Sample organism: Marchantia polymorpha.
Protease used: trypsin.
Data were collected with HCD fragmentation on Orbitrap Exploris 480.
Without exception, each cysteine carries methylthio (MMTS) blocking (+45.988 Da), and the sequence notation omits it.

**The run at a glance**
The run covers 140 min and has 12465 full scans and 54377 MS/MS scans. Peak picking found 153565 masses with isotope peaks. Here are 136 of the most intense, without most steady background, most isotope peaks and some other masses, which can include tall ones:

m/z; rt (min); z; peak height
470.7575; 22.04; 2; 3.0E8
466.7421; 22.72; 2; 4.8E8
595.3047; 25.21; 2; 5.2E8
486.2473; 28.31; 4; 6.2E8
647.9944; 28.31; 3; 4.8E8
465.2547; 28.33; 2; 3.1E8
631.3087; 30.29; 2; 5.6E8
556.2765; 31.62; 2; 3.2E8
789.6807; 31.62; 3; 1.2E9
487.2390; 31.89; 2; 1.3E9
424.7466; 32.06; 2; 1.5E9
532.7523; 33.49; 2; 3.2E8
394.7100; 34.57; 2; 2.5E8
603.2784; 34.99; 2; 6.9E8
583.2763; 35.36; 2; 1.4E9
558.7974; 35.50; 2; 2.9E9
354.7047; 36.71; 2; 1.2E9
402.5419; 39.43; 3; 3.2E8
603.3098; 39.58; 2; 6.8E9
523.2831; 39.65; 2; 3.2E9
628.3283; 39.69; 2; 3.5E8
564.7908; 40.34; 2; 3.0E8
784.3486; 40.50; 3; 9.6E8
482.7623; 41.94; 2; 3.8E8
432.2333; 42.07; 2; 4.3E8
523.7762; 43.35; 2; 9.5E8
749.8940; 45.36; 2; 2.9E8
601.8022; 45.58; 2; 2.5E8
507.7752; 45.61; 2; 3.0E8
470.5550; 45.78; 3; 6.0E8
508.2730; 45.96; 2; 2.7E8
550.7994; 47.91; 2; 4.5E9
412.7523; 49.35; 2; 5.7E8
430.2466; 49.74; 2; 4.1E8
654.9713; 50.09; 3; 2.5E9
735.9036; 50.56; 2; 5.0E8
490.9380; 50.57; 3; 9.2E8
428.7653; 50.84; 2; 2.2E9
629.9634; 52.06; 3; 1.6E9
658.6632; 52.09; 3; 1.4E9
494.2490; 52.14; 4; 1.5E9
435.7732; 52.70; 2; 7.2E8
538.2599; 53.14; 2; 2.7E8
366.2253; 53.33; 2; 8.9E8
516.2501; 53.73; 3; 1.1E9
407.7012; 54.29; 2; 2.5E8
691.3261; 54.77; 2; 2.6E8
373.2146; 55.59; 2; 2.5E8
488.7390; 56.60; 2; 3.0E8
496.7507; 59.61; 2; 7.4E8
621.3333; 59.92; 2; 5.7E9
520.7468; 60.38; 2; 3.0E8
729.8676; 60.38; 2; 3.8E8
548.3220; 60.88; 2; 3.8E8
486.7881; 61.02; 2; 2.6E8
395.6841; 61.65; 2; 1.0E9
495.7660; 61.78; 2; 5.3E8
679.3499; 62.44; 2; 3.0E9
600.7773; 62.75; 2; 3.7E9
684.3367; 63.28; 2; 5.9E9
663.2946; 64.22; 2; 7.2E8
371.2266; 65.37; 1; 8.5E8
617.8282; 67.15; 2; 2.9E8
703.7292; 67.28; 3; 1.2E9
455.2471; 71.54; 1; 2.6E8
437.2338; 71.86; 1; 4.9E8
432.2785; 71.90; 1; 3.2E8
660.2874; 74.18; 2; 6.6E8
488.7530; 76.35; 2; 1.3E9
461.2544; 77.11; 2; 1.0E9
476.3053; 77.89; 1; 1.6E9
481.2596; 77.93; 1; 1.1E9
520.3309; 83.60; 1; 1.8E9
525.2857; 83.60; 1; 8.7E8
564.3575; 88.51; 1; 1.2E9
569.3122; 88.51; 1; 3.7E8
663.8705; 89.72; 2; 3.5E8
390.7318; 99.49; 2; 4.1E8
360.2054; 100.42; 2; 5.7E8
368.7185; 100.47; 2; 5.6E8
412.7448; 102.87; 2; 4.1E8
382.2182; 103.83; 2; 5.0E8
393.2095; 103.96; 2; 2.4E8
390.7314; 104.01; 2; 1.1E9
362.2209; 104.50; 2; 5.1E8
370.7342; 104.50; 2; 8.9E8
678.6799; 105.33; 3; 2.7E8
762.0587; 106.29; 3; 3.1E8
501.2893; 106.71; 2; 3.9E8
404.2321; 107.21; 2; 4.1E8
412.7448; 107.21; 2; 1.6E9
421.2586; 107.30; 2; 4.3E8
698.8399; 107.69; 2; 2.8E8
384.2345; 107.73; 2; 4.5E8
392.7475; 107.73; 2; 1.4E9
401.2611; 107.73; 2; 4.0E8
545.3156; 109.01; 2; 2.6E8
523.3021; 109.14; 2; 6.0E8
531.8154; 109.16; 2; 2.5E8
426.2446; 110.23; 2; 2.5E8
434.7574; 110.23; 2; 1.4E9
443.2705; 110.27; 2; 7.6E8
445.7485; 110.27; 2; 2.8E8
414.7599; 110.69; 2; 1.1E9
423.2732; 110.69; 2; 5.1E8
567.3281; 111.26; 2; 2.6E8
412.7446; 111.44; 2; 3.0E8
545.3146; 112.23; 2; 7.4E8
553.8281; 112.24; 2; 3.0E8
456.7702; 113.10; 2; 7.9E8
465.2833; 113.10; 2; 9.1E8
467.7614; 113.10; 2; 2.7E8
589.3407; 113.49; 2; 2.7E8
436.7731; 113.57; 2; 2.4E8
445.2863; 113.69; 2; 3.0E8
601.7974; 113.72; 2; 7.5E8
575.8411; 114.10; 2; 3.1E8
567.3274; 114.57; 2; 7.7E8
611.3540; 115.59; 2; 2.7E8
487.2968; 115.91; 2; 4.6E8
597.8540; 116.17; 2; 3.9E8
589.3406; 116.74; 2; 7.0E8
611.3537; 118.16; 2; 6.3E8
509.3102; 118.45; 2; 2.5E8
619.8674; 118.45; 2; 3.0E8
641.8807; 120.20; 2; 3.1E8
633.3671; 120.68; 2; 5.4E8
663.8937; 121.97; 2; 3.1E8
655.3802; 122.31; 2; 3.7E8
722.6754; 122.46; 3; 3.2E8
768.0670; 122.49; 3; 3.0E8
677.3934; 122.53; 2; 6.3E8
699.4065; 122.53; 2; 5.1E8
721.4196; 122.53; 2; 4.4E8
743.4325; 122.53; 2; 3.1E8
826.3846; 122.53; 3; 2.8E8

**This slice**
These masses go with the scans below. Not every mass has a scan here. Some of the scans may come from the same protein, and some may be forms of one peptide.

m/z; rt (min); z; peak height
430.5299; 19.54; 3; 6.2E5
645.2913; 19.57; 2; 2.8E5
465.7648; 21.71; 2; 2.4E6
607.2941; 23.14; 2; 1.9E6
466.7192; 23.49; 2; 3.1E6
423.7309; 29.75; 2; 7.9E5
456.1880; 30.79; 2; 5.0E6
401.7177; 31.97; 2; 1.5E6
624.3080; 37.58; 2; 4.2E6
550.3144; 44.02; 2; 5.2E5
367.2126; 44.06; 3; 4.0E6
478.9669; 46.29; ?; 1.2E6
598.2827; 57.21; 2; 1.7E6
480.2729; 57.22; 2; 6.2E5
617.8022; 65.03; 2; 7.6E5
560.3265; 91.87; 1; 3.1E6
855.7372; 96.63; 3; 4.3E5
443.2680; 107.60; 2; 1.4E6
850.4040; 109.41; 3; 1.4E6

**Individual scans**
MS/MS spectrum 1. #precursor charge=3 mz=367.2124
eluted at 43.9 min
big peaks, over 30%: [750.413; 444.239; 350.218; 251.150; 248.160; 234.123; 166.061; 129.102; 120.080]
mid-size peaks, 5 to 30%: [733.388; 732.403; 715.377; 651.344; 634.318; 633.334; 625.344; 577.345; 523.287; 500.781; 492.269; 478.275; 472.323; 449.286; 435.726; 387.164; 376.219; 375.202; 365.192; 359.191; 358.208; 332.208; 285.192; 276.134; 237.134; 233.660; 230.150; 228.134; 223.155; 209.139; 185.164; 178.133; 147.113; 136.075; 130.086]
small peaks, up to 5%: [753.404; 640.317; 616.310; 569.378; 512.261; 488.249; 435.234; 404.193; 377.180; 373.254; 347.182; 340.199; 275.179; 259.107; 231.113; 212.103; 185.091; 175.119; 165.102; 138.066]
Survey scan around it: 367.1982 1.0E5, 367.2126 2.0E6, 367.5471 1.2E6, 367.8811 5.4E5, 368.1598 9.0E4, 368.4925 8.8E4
Match: VLHVQFQTK
Match probability: 0.99
Source protein: Major facilitator superfamily (MFS) profile domain-containing protein (AXG93_2202s1010, A0A176W6J6)
Fragment ions: {"251.150": "int(LH)", "444.239": "y7(2+)", "750.413": "y6", "350.218": "b3", "120.080": "F immonium", "248.160": "y2", "129.102": "y1-H2O", "147.113": "y1", "523.287": "y4", "651.344": "y5", "223.155": "int(LH-CO)", "634.318": "y5-NH3", "130.086": "y1-NH3", "359.191": "y3-NH3", "209.139": "int(HV-CO)", "237.134": "int(HV)", "500.781": "y8(2+)", "435.726": "y7-NH3(2+)", "228.134": "int(VQ)", "276.134": "int(QF)", "478.275": "int(LHVQ)", "230.150": "y2-H2O", "733.388": "y6-NH3", "358.208": "y3-H2O", "376.219": "y3", "633.334": "y5-H2O", "365.192": "int(HVQ)", "185.164": "a2", "492.269": "y8-NH3(2+)", "577.345": "b5", "449.286": "b4", "375.202": "int(VQF)", "332.208": "b3-H2O", "732.403": "y6-H2O", "512.261": "int(HVQF)", "435.234": "y7-H2O(2+)", "404.193": "int(QFQ)", "377.180": "int(FQT)"}

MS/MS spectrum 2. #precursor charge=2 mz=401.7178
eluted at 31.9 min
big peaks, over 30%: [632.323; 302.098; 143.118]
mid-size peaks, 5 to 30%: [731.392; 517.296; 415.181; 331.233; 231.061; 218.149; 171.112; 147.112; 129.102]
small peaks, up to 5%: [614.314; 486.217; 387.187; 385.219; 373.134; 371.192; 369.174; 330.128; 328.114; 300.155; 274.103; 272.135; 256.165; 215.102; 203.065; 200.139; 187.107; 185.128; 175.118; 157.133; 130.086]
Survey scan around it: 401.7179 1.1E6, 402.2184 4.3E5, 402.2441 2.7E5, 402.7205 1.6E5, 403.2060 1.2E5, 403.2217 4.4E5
Match: AVDDALAK
Match probability: 0.95
Source protein: Pyruvate dehydrogenase E1 component subunit alpha (AXG93_2556s1140, A0A176VEE8)
Fragment ions: {"143.118": "a2", "632.323": "y6", "302.098": "int(DDA)", "218.149": "y2", "171.112": "b2", "415.181": "int(DDAL)", "147.112": "y1", "129.102": "y1-H2O", "231.061": "int(DD)", "517.296": "y5", "331.233": "y3", "731.392": "y7", "130.086": "y1-NH3", "200.139": "y2-H2O", "300.155": "int(DAL)", "185.128": "int(AL)", "157.133": "int(AL-CO)", "330.128": "int(VDD)", "215.102": "int(VD)", "614.314": "y6-H2O", "371.192": "int(DALA)", "256.165": "int(ALA)", "203.065": "int(DD-CO)", "187.107": "int(VD-CO)"}

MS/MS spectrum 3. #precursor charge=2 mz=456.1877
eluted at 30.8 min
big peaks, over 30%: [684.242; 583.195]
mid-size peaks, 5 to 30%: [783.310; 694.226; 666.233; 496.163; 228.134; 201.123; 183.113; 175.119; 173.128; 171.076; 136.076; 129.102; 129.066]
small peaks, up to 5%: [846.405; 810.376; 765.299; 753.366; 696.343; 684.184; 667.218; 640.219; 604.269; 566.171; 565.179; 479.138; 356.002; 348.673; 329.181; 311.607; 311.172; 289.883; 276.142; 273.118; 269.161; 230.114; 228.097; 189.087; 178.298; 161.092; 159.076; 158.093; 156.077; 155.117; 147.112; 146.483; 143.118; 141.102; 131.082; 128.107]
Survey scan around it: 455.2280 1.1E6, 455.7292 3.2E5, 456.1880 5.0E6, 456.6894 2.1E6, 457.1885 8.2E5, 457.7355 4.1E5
Match: GAVTSGCDR
Match probability: 0.99
Source protein: Sucrose-phosphate synthase (Mp_3g02650, A0AAF6AWS0)
Fragment ions: {"684.242": "y6", "583.195": "y5", "175.119": "y1", "496.163": "y4", "129.066": "b2", "783.310": "y7", "228.134": "b3", "201.123": "int(VT)", "183.113": "int(VT-H2O)", "173.128": "int(VT-CO)", "666.233": "y6-H2O", "171.076": "int(TS-H2O)", "765.299": "y7-H2O", "566.171": "y5-NH3", "158.093": "y1-NH3", "479.138": "y4-NH3", "273.118": "y2-NH3", "667.218": "y6-NH3", "311.172": "b4-H2O", "329.181": "b4", "189.087": "int(TS)", "161.092": "int(TS-CO)", "565.179": "y5-H2O"}

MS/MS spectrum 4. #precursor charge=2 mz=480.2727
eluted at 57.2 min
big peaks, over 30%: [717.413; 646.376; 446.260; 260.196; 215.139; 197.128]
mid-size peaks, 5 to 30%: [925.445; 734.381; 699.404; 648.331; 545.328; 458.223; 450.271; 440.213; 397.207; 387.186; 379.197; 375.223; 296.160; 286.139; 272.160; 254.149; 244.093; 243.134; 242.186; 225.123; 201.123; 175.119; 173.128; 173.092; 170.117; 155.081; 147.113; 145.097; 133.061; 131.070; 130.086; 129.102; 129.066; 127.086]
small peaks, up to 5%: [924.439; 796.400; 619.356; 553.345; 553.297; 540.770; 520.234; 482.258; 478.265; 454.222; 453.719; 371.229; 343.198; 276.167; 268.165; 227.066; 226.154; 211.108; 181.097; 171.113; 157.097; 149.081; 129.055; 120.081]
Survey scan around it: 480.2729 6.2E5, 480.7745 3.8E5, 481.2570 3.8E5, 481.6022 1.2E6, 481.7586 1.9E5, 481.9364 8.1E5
Match: EIATVADLK
Match probability: 0.99
Source protein: Pyruvate dehydrogenase E1 component subunit alpha (AXG93_2556s1140, A0A176VEE8)
Fragment ions: {"215.139": "a2", "717.413": "y7", "260.196": "y2", "446.260": "y4", "646.376": "y6", "545.328": "y5", "129.102": "y1-H2O", "147.113": "y1", "286.139": "int(VAD)", "375.223": "y3", "243.134": "b2", "254.149": "int(ATV-H2O)", "173.092": "int(AT)", "145.097": "int(AT-CO)", "173.128": "int(TV-CO)", "201.123": "int(TV)", "225.123": "b2-H2O", "130.086": "y1-NH3", "296.160": "b3-H2O", "387.186": "int(TVAD)", "397.207": "b4-H2O", "155.081": "int(AT-H2O)", "699.404": "y7-H2O", "242.186": "y2-H2O", "272.160": "int(ATV)", "343.198": "int(ATVA)", "171.113": "int(VA)"}

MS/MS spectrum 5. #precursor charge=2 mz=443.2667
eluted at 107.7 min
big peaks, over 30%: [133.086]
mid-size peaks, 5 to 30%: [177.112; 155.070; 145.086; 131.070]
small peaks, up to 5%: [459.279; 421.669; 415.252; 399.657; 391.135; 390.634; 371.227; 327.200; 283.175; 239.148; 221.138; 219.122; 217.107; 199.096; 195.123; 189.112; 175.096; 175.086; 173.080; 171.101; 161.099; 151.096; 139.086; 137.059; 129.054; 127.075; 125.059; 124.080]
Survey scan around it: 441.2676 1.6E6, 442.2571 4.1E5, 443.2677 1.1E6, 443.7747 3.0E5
Match: unidentified

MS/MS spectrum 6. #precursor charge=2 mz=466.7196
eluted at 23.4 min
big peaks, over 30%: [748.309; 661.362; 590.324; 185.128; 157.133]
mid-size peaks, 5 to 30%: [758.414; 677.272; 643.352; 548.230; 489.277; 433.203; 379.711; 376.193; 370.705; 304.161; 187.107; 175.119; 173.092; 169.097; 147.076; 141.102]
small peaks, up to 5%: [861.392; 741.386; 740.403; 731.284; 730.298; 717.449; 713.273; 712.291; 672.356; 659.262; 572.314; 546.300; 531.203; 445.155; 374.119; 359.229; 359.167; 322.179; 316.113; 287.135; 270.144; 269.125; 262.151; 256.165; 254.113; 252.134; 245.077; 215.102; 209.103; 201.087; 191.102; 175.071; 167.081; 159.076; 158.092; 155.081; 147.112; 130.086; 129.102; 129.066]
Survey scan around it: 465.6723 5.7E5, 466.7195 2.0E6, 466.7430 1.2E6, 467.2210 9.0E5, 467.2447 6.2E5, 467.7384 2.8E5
Match: ALAEDEER
Match probability: 0.99
Source protein: Sucrose-phosphate synthase (Mp_3g02650, A0AAF6AWS0)
Fragment ions: {"748.309": "y6", "157.133": "a2", "185.128": "b2", "677.272": "y5", "548.230": "y4", "175.119": "y1", "433.203": "y3", "304.161": "y2", "173.092": "int(AE-CO)", "659.262": "y5-H2O", "201.087": "int(AE)", "861.392": "y7", "256.165": "b3", "158.092": "y1-NH3", "731.284": "y6-NH3", "316.113": "int(AED)", "245.077": "int(ED)", "287.135": "y2-NH3", "374.119": "int(EDE)", "531.203": "y4-NH3", "445.155": "int(AEDE)", "730.298": "y6-H2O"}

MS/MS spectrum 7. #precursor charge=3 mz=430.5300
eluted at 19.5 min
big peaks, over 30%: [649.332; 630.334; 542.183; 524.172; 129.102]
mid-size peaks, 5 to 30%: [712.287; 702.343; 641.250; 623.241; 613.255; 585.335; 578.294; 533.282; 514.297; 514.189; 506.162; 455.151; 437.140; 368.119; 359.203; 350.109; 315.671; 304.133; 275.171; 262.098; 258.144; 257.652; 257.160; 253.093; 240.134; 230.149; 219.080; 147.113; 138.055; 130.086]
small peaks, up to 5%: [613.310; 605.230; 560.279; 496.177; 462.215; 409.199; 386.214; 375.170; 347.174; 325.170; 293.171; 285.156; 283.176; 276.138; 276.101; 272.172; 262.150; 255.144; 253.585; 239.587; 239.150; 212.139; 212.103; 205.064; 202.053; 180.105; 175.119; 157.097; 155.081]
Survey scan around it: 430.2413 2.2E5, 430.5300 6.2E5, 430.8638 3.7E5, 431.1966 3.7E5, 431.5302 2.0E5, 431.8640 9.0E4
Match: HDDSSVAM[Oxidation]GVQK
Match probability: 0.99
Source protein: Major facilitator superfamily (MFS) profile domain-containing protein (AXG93_2202s1010, A0A176W6J6)
Fragment ions: {"129.102": "y1-H2O", "524.172": "b5-H2O", "542.183": "b5", "649.332": "y6", "585.335": "y6-CH4SO", "253.093": "b2", "258.144": "y2-NH3", "578.294": "y5", "623.241": "b6-H2O", "368.119": "b3", "641.250": "b6", "275.171": "y2", "455.151": "b4", "514.297": "y5-CH4SO", "257.160": "y2-H2O", "712.287": "b7", "147.113": "y1", "437.140": "b4-H2O", "130.086": "y1-NH3", "350.109": "b3-H2O", "304.133": "int(M[Oxidation]GV)", "613.255": "a6", "514.189": "a5", "409.199": "p-CH4SO(3+)", "276.101": "int(AM[Oxidation]G)", "293.171": "y6-CH4SO(2+)", "285.156": "int(GVQ)", "375.170": "int(VAM[Oxidation]G)", "325.170": "y6(2+)"}

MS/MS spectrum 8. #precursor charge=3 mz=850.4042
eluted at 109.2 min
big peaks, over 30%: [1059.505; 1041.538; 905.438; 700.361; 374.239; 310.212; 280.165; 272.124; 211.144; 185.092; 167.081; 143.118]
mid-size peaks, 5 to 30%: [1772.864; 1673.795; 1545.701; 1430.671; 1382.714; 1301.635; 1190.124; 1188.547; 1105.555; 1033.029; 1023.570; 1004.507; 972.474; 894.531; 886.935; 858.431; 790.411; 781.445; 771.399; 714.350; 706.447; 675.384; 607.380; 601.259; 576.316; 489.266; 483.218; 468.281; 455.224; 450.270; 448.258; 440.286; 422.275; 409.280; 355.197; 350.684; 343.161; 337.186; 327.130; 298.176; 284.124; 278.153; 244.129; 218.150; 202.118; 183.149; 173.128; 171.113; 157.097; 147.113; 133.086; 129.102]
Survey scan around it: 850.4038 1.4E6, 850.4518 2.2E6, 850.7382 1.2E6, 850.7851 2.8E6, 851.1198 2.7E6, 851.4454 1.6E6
Match: GDVAPADGPYISTAETVDDVGAAVMK
Match probability: 0.90
Source protein: Sucrose-phosphate synthase (Mp_3g02650, A0AAF6AWS0)
Fragment ions: {"272.124": "b3", "905.438": "y9", "129.102": "y1-H2O", "1545.701": "b16", "576.316": "y6", "343.161": "b4", "147.113": "y1", "1105.555": "y11", "278.153": "y2", "675.384": "y7", "1004.507": "y10", "790.411": "y8", "244.129": "a3", "448.258": "y4"}
Probably mixed in: GLPSLPLVVKDELESNSAPNDGVAK [z=3] - b2 171.113, y2 218.150, b4 355.197, y4 374.239, b5 468.281, y5 489.266, y7 700.361, y8 771.399, y9 858.431, y10 972.474, y11 1059.505, y12 1188.547, y13 1301.635, y14 1430.671, y16 1673.795, y17 1772.864

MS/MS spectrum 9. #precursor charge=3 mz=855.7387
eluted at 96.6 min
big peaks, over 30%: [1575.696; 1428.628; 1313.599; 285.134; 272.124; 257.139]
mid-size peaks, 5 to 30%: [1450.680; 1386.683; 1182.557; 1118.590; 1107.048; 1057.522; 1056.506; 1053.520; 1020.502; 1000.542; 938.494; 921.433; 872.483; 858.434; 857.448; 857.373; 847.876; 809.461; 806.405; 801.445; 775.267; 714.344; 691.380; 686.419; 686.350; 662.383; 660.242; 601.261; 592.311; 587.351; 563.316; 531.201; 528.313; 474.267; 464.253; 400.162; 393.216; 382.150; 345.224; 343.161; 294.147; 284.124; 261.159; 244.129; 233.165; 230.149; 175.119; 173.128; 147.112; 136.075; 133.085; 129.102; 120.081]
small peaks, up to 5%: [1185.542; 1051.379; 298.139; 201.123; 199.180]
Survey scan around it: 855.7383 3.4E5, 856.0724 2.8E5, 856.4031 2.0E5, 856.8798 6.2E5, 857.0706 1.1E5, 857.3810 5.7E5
Against scan 8, the neutral mass is about 16.00 Da heavier. Recurring here: that scan's b3, b4 and y1. Moved by the same mass: scan 8's y4 to 464.253, y6 to 592.311, y7 to 691.380, y8 to 806.405, y9 to 921.433.
Match: GDVAPADGPYISTAETVDDVGAAVM[Oxidation]K
Match probability: 0.90
Source protein: Sucrose-phosphate synthase (Mp_3g02650, A0AAF6AWS0)
Fragment ions: {"272.124": "b3", "921.433": "y9", "592.311": "y6", "343.161": "b4", "294.147": "y2", "464.253": "y4", "284.124": "int(PAD)", "601.261": "int(PADGPY)", "393.216": "y3", "691.380": "y7", "1020.502": "y10", "230.149": "y2-CH4SO", "244.129": "a3", "528.313": "y6-CH4SO", "806.405": "y8", "136.075": "Y immonium", "147.112": "y1", "129.102": "y1-H2O", "1056.506": "b11"}

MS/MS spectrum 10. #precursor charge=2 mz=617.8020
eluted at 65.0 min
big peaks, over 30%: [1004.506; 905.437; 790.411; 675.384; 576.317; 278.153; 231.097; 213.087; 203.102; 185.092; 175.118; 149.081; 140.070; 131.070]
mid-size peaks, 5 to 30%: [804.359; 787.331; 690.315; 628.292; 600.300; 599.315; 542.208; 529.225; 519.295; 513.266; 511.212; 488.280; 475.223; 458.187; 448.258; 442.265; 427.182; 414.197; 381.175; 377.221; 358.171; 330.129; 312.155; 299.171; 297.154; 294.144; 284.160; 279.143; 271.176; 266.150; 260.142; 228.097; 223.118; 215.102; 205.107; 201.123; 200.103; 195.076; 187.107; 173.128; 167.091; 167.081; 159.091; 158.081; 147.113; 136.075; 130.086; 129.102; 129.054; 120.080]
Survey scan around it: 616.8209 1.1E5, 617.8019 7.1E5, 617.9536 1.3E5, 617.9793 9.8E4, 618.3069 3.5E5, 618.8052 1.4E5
Against scan 8, this peptide measures about 1314.60 Da lighter. The peaks in common include scan 8's y1, y2, y4, y6, y7, y8, y9 and y10. Shifted by that mass: scan 8's b16 to 231.097 (b2 here).
Match: ETVDDVGAAVMK
Match probability: 0.99
Source protein: Sucrose-phosphate synthase (Mp_3g02650, A0AAF6AWS0)
Fragment ions: {"905.437": "y9", "576.317": "y6", "213.087": "b2-H2O", "278.153": "y2", "675.384": "y7", "790.411": "y8", "231.097": "b2", "1004.506": "y10", "203.102": "a2", "147.113": "y1", "377.221": "y3", "330.129": "int(VDD)", "173.128": "int(TV-CO)", "448.258": "y4", "312.155": "b3-H2O", "299.171": "int(VGAA)", "215.102": "int(VD)", "129.102": "y1-H2O", "542.208": "b5-H2O", "427.182": "b4-H2O", "200.103": "int(GAA)", "201.123": "int(TV)", "519.295": "y5", "130.086": "y1-NH3", "187.107": "int(VD-CO)", "260.142": "y2-H2O"}

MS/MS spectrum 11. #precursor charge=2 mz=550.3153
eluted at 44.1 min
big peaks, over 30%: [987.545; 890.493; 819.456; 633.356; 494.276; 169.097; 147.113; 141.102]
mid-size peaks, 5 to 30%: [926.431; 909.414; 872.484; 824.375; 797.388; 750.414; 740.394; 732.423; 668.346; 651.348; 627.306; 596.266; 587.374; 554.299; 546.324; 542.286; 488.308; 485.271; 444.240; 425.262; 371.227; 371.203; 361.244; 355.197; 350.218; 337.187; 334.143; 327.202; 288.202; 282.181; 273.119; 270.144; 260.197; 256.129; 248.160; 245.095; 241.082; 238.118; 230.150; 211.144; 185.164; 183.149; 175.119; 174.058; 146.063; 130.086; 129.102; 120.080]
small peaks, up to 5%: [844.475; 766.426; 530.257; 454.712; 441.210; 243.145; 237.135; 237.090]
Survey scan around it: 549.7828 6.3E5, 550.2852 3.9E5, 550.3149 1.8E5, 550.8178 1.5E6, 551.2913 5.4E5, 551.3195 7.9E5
Same neutral mass as scan 1, in a different charge state and at about the same time. The peaks in common include scan 1's b3, y1, y2, y5, y6 and y7(2+).
Match: VLHVQFQTK
Match probability: 0.90
Source protein: Major facilitator superfamily (MFS) profile domain-containing protein (AXG93_2202s1010, A0A176W6J6)
Fragment ions: {"147.113": "y1", "129.102": "y1-H2O", "248.160": "y2", "130.086": "y1-NH3", "444.240": "y7(2+)", "750.414": "y6", "350.218": "b3", "120.080": "F immonium", "185.164": "a2", "230.150": "y2-H2O", "651.348": "y5"}
Probably mixed in: IPASVSGQITK [z=2] - b2 211.144, b3 282.181, y3 361.244, y5 546.324, y6 633.356, y7 732.423, b8 740.394, y8 819.456, y9 890.493, y10 987.545

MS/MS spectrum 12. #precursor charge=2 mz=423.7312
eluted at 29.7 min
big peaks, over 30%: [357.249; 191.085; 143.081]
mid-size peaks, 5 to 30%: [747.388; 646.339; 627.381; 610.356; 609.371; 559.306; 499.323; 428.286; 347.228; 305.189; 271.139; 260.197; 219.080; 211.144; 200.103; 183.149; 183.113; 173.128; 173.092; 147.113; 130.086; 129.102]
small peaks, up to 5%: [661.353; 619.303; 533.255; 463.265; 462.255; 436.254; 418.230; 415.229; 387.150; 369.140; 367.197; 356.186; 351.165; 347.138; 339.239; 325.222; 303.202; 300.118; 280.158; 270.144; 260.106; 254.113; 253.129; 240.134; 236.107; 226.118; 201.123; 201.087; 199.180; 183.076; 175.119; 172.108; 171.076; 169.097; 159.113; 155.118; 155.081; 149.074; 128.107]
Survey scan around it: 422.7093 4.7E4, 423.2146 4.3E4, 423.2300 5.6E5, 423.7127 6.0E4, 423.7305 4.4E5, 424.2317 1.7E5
Match: VTSPDSLK
Match probability: 0.99
Source protein: Uncharacterized protein (AXG93_698s1190, A0A176VEX3)
Fragment ions: {"147.113": "y1", "646.339": "y6", "129.102": "y1-H2O", "747.388": "y7", "130.086": "y1-NH3", "173.128": "a2", "559.306": "y5", "260.197": "y2", "347.228": "y3", "183.113": "b2-H2O", "201.123": "b2", "462.255": "y4", "300.118": "int(SPD)", "280.158": "y5(2+)", "367.197": "b4-H2O", "387.150": "int(SPDS)", "270.144": "b3-H2O"}
Probably mixed in: SMQAAPIK [z=2] - b2 219.080, b3 347.138, y3 357.249, y4 428.286, y5 499.323, y6 627.381

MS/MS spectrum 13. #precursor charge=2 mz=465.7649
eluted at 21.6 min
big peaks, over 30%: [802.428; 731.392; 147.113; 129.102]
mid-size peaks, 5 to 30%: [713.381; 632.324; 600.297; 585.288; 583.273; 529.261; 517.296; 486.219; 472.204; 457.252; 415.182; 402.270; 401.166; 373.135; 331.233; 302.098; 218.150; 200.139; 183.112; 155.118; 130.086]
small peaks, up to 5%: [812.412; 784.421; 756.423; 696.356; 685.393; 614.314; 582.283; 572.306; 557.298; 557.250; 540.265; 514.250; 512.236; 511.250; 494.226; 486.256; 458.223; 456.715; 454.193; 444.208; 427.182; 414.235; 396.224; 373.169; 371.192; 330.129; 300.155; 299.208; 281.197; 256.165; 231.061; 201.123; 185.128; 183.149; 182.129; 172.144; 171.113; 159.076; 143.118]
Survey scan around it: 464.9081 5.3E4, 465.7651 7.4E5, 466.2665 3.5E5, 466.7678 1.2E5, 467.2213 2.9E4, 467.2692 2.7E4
Relative to scan 2, this peptide measures about 128.09 Da heavier. Shared peaks include that scan's y1, y2, y3, y5, y6 and y7. Shifted by that mass: that scan's b2 to 299.208 (b3 here).
Match: KAVDDALAK
Match probability: 0.99
Source protein: Pyruvate dehydrogenase E1 component subunit alpha (AXG93_2556s1140, A0A176VEE8)
Fragment ions: {"129.102": "y1-H2O", "802.428": "y8", "731.392": "y7", "147.113": "y1", "218.150": "y2", "130.086": "y1-NH3", "632.324": "y6", "600.297": "b6", "402.270": "y4", "457.252": "p-NH3(2+)", "183.112": "b2-NH3", "401.166": "int(AVDD)", "200.139": "b2", "713.381": "b7", "302.098": "int(DDA)", "517.296": "y5", "331.233": "y3", "415.182": "int(DDAL)", "529.261": "b5", "583.273": "b6-NH3", "784.421": "b8", "182.129": "b2-H2O", "299.208": "b3", "330.129": "int(VDD)", "143.118": "int(AV-CO)", "414.235": "b4", "300.155": "int(DAL)", "185.128": "int(AL)", "696.356": "b7-NH3", "171.113": "int(AV)", "201.123": "y2-NH3", "172.144": "a2", "512.236": "b5-NH3", "371.192": "int(DALA)", "231.061": "int(DD)", "614.314": "y6-H2O", "572.306": "a6", "756.423": "a8", "281.197": "b3-H2O", "511.250": "b5-H2O", "582.283": "b6-H2O", "256.165": "int(ALA)", "396.224": "b4-H2O"}

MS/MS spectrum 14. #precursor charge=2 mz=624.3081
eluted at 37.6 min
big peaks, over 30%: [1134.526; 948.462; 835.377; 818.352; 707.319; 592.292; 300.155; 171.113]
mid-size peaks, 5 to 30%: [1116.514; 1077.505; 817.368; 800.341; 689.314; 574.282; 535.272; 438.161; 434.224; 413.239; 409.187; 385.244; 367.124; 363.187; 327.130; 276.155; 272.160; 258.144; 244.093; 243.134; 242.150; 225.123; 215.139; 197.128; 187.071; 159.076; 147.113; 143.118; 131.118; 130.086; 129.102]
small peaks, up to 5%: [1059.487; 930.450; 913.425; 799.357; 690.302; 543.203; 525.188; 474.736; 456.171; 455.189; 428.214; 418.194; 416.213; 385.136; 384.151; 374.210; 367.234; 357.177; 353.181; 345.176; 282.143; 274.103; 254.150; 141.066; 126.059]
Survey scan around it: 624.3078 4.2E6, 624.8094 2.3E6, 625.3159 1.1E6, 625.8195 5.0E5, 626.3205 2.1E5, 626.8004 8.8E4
Match: no reliable match

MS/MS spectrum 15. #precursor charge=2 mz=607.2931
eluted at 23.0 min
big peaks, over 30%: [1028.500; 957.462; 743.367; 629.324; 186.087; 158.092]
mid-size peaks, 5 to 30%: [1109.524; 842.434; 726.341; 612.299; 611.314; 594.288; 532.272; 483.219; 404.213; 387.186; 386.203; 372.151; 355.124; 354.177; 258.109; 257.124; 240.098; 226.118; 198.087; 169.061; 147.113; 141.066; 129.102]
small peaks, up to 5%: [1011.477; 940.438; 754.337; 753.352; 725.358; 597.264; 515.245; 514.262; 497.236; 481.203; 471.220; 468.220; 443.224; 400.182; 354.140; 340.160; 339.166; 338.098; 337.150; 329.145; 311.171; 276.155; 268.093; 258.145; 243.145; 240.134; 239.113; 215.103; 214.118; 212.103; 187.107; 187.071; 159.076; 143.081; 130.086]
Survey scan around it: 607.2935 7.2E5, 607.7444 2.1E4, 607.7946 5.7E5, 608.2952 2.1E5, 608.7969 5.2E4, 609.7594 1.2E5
Match: NAADVNPQQEK
Match probability: 0.99
Source protein: Major facilitator superfamily (MFS) profile domain-containing protein (AXG93_3241s1020, A0A176W9Q8)
Fragment ions: {"629.324": "y5", "158.092": "a2", "186.087": "b2", "743.367": "y6", "957.462": "y8", "1028.500": "y9", "842.434": "y7", "372.151": "b4", "257.124": "b3", "354.177": "int(PQQ)", "240.098": "b3-NH3", "404.213": "y3", "258.109": "int(QE)", "483.219": "int(PQQE)", "226.118": "int(PQ)", "387.186": "y3-NH3", "355.124": "b4-NH3", "386.203": "y3-H2O", "726.341": "y6-NH3", "611.314": "y5-H2O", "147.113": "y1", "532.272": "y4", "129.102": "y1-H2O", "169.061": "b2-NH3", "612.299": "y5-NH3", "400.182": "int(ADVN)", "239.113": "b3-H2O", "214.118": "int(VN)", "515.245": "y4-NH3", "514.262": "y4-H2O", "276.155": "y2", "187.071": "int(AD)", "143.081": "int(AA)", "329.145": "int(DVN)", "940.438": "y8-NH3", "258.145": "y2-H2O", "130.086": "y1-NH3", "468.220": "int(NPQQ)", "725.358": "y6-H2O", "215.103": "int(DV)", "1011.477": "y9-NH3", "471.220": "b5", "187.107": "int(DV-CO)", "340.160": "int(NPQ)", "354.140": "b4-H2O", "159.076": "int(AD-CO)", "311.171": "int(VNP)", "212.103": "int(NP)", "443.224": "a5"}

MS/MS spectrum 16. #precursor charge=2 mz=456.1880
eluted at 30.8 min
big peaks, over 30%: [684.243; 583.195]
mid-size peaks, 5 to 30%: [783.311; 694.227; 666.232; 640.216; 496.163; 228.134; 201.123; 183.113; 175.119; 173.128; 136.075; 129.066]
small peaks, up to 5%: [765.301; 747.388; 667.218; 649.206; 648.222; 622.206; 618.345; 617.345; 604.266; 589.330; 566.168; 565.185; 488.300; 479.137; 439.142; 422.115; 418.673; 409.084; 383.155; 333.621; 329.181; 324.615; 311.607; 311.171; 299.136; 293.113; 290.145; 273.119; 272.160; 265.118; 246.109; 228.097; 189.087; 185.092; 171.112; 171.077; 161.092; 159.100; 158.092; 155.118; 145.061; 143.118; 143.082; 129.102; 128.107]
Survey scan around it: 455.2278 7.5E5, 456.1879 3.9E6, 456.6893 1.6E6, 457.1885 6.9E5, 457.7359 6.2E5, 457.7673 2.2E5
Same precursor as scan 3 and at about the same time. Recurring here: that scan's b2, b3, b4, y1, y4, y5, y6 and y7.
Match: GAVTSGCDR
Match probability: 0.99
Source protein: Sucrose-phosphate synthase (Mp_3g02650, A0AAF6AWS0)
Fragment ions: {"684.243": "y6", "583.195": "y5", "175.119": "y1", "496.163": "y4", "183.113": "int(VT-H2O)", "783.311": "y7", "228.134": "b3", "201.123": "int(VT)", "129.066": "b2", "173.128": "int(VT-CO)", "666.232": "y6-H2O", "329.181": "b4", "273.119": "y2-NH3", "479.137": "y4-NH3", "566.168": "y5-NH3", "439.142": "y3", "161.092": "int(TS-CO)", "158.092": "y1-NH3", "171.077": "int(TS-H2O)", "765.301": "y7-H2O", "667.218": "y6-NH3", "422.115": "y3-NH3", "143.118": "int(AV-CO)", "189.087": "int(TS)", "565.185": "y5-H2O", "311.171": "b4-H2O", "383.155": "y7-H2O(2+)", "418.673": "y8-H2O(2+)", "228.097": "int(TSG-H2O)", "246.109": "int(TSG)", "272.160": "int(AVT)", "290.145": "y2", "171.112": "int(AV)", "409.084": "int(SGCD)", "145.061": "int(SG)", "333.621": "y6-H2O(2+)"}

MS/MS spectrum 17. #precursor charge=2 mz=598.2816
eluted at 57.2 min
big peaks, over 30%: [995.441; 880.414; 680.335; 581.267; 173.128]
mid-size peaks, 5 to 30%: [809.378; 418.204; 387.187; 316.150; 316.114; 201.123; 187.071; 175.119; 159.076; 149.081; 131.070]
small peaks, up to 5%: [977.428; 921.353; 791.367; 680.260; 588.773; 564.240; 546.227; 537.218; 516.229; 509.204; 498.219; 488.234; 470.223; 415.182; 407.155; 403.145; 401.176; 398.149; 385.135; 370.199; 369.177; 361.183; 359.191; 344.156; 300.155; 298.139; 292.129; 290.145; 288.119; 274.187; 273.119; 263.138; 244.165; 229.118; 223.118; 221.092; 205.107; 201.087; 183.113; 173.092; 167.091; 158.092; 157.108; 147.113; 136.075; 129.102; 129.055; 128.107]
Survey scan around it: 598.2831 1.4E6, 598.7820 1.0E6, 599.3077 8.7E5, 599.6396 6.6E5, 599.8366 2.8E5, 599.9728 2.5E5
Match: SLDAEVYGADR
Match probability: 0.99
Source protein: Pyruvate dehydrogenase E1 component subunit alpha (AXG93_2556s1140, A0A176VEE8)
Fragment ions: {"173.128": "a2", "995.441": "y9", "581.267": "y5", "680.335": "y6", "880.414": "y8", "201.123": "b2", "809.378": "y7", "316.150": "b3", "175.119": "y1", "418.204": "y4", "316.114": "int(DAE)", "187.071": "int(DA)", "159.076": "int(DA-CO)", "387.187": "b4", "229.118": "int(LD)", "564.240": "y5-NH3", "201.087": "int(AE)", "791.367": "y7-H2O", "516.229": "b5", "415.182": "int(DAEV)", "300.155": "int(LDA)", "136.075": "Y immonium", "401.176": "y4-NH3", "977.428": "y9-H2O", "369.177": "b4-H2O", "361.183": "y3", "298.139": "b3-H2O", "290.145": "y2", "359.191": "a4", "273.119": "y2-NH3", "221.092": "int(YG)", "344.156": "y3-NH3", "407.155": "int(YGAD)", "292.129": "int(YGA)", "158.092": "y1-NH3", "183.113": "b2-H2O", "263.138": "int(VY)", "488.234": "a5", "173.092": "int(AE-CO)", "157.108": "y1-H2O"}

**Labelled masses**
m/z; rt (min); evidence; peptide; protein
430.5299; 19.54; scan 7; HDDSSVAM[Oxidation]GVQK; Major facilitator superfamily (MFS) profile domain-containing protein (A0A176W6J6)
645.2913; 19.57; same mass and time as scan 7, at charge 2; HDDSSVAM[Oxidation]GVQK; Major facilitator superfamily (MFS) profile domain-containing protein (A0A176W6J6)
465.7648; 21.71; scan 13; KAVDDALAK; Pyruvate dehydrogenase E1 component subunit alpha (A0A176VEE8)
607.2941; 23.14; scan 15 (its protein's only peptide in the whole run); NAADVNPQQEK; Major facilitator superfamily (MFS) profile domain-containing protein (A0A176W9Q8) (rests on one peptide)
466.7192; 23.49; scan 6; ALAEDEER; Sucrose-phosphate synthase (A0AAF6AWS0)
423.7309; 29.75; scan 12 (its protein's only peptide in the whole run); VTSPDSLK; Uncharacterized protein (A0A176VEX3) (rests on one peptide)
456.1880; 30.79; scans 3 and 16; GAVTSGCDR; Sucrose-phosphate synthase (A0AAF6AWS0)
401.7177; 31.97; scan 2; AVDDALAK; Pyruvate dehydrogenase E1 component subunit alpha (A0A176VEE8)
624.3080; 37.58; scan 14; no label; -
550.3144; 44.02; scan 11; VLHVQFQTK; Major facilitator superfamily (MFS) profile domain-containing protein (A0A176W6J6)
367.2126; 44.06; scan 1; VLHVQFQTK; Major facilitator superfamily (MFS) profile domain-containing protein (A0A176W6J6)
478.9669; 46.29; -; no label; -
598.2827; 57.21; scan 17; SLDAEVYGADR; Pyruvate dehydrogenase E1 component subunit alpha (A0A176VEE8)
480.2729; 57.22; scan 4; EIATVADLK; Pyruvate dehydrogenase E1 component subunit alpha (A0A176VEE8)
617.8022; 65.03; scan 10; ETVDDVGAAVMK; Sucrose-phosphate synthase (A0AAF6AWS0)
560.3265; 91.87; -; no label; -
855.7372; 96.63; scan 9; GDVAPADGPYISTAETVDDVGAAVM[Oxidation]K; Sucrose-phosphate synthase (A0AAF6AWS0)
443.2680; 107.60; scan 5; no label; -
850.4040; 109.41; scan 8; GDVAPADGPYISTAETVDDVGAAVMK; Sucrose-phosphate synthase (A0AAF6AWS0)

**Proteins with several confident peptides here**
- Scans 1, 7 and 11: 2 peptides of Major facilitator superfamily (MFS) profile domain-containing protein (AXG93_2202s1010, A0A176W6J6). These scans cover residues 263-283 of its 571 residues.
- Scans 2, 4, 13 and 17: 4 peptides of Pyruvate dehydrogenase E1 component subunit alpha (AXG93_2556s1140, A0A176VEE8). These scans cover residues 339-347, 355-363 and 383-393 of its 428 residues.
- Scans 3, 6, 8, 9, 10 and 16: 4 peptides of Sucrose-phosphate synthase (Mp_3g02650, A0AAF6AWS0). These scans cover residues 948-955, 1053-1061 and 1072-1097 of its 1103 residues.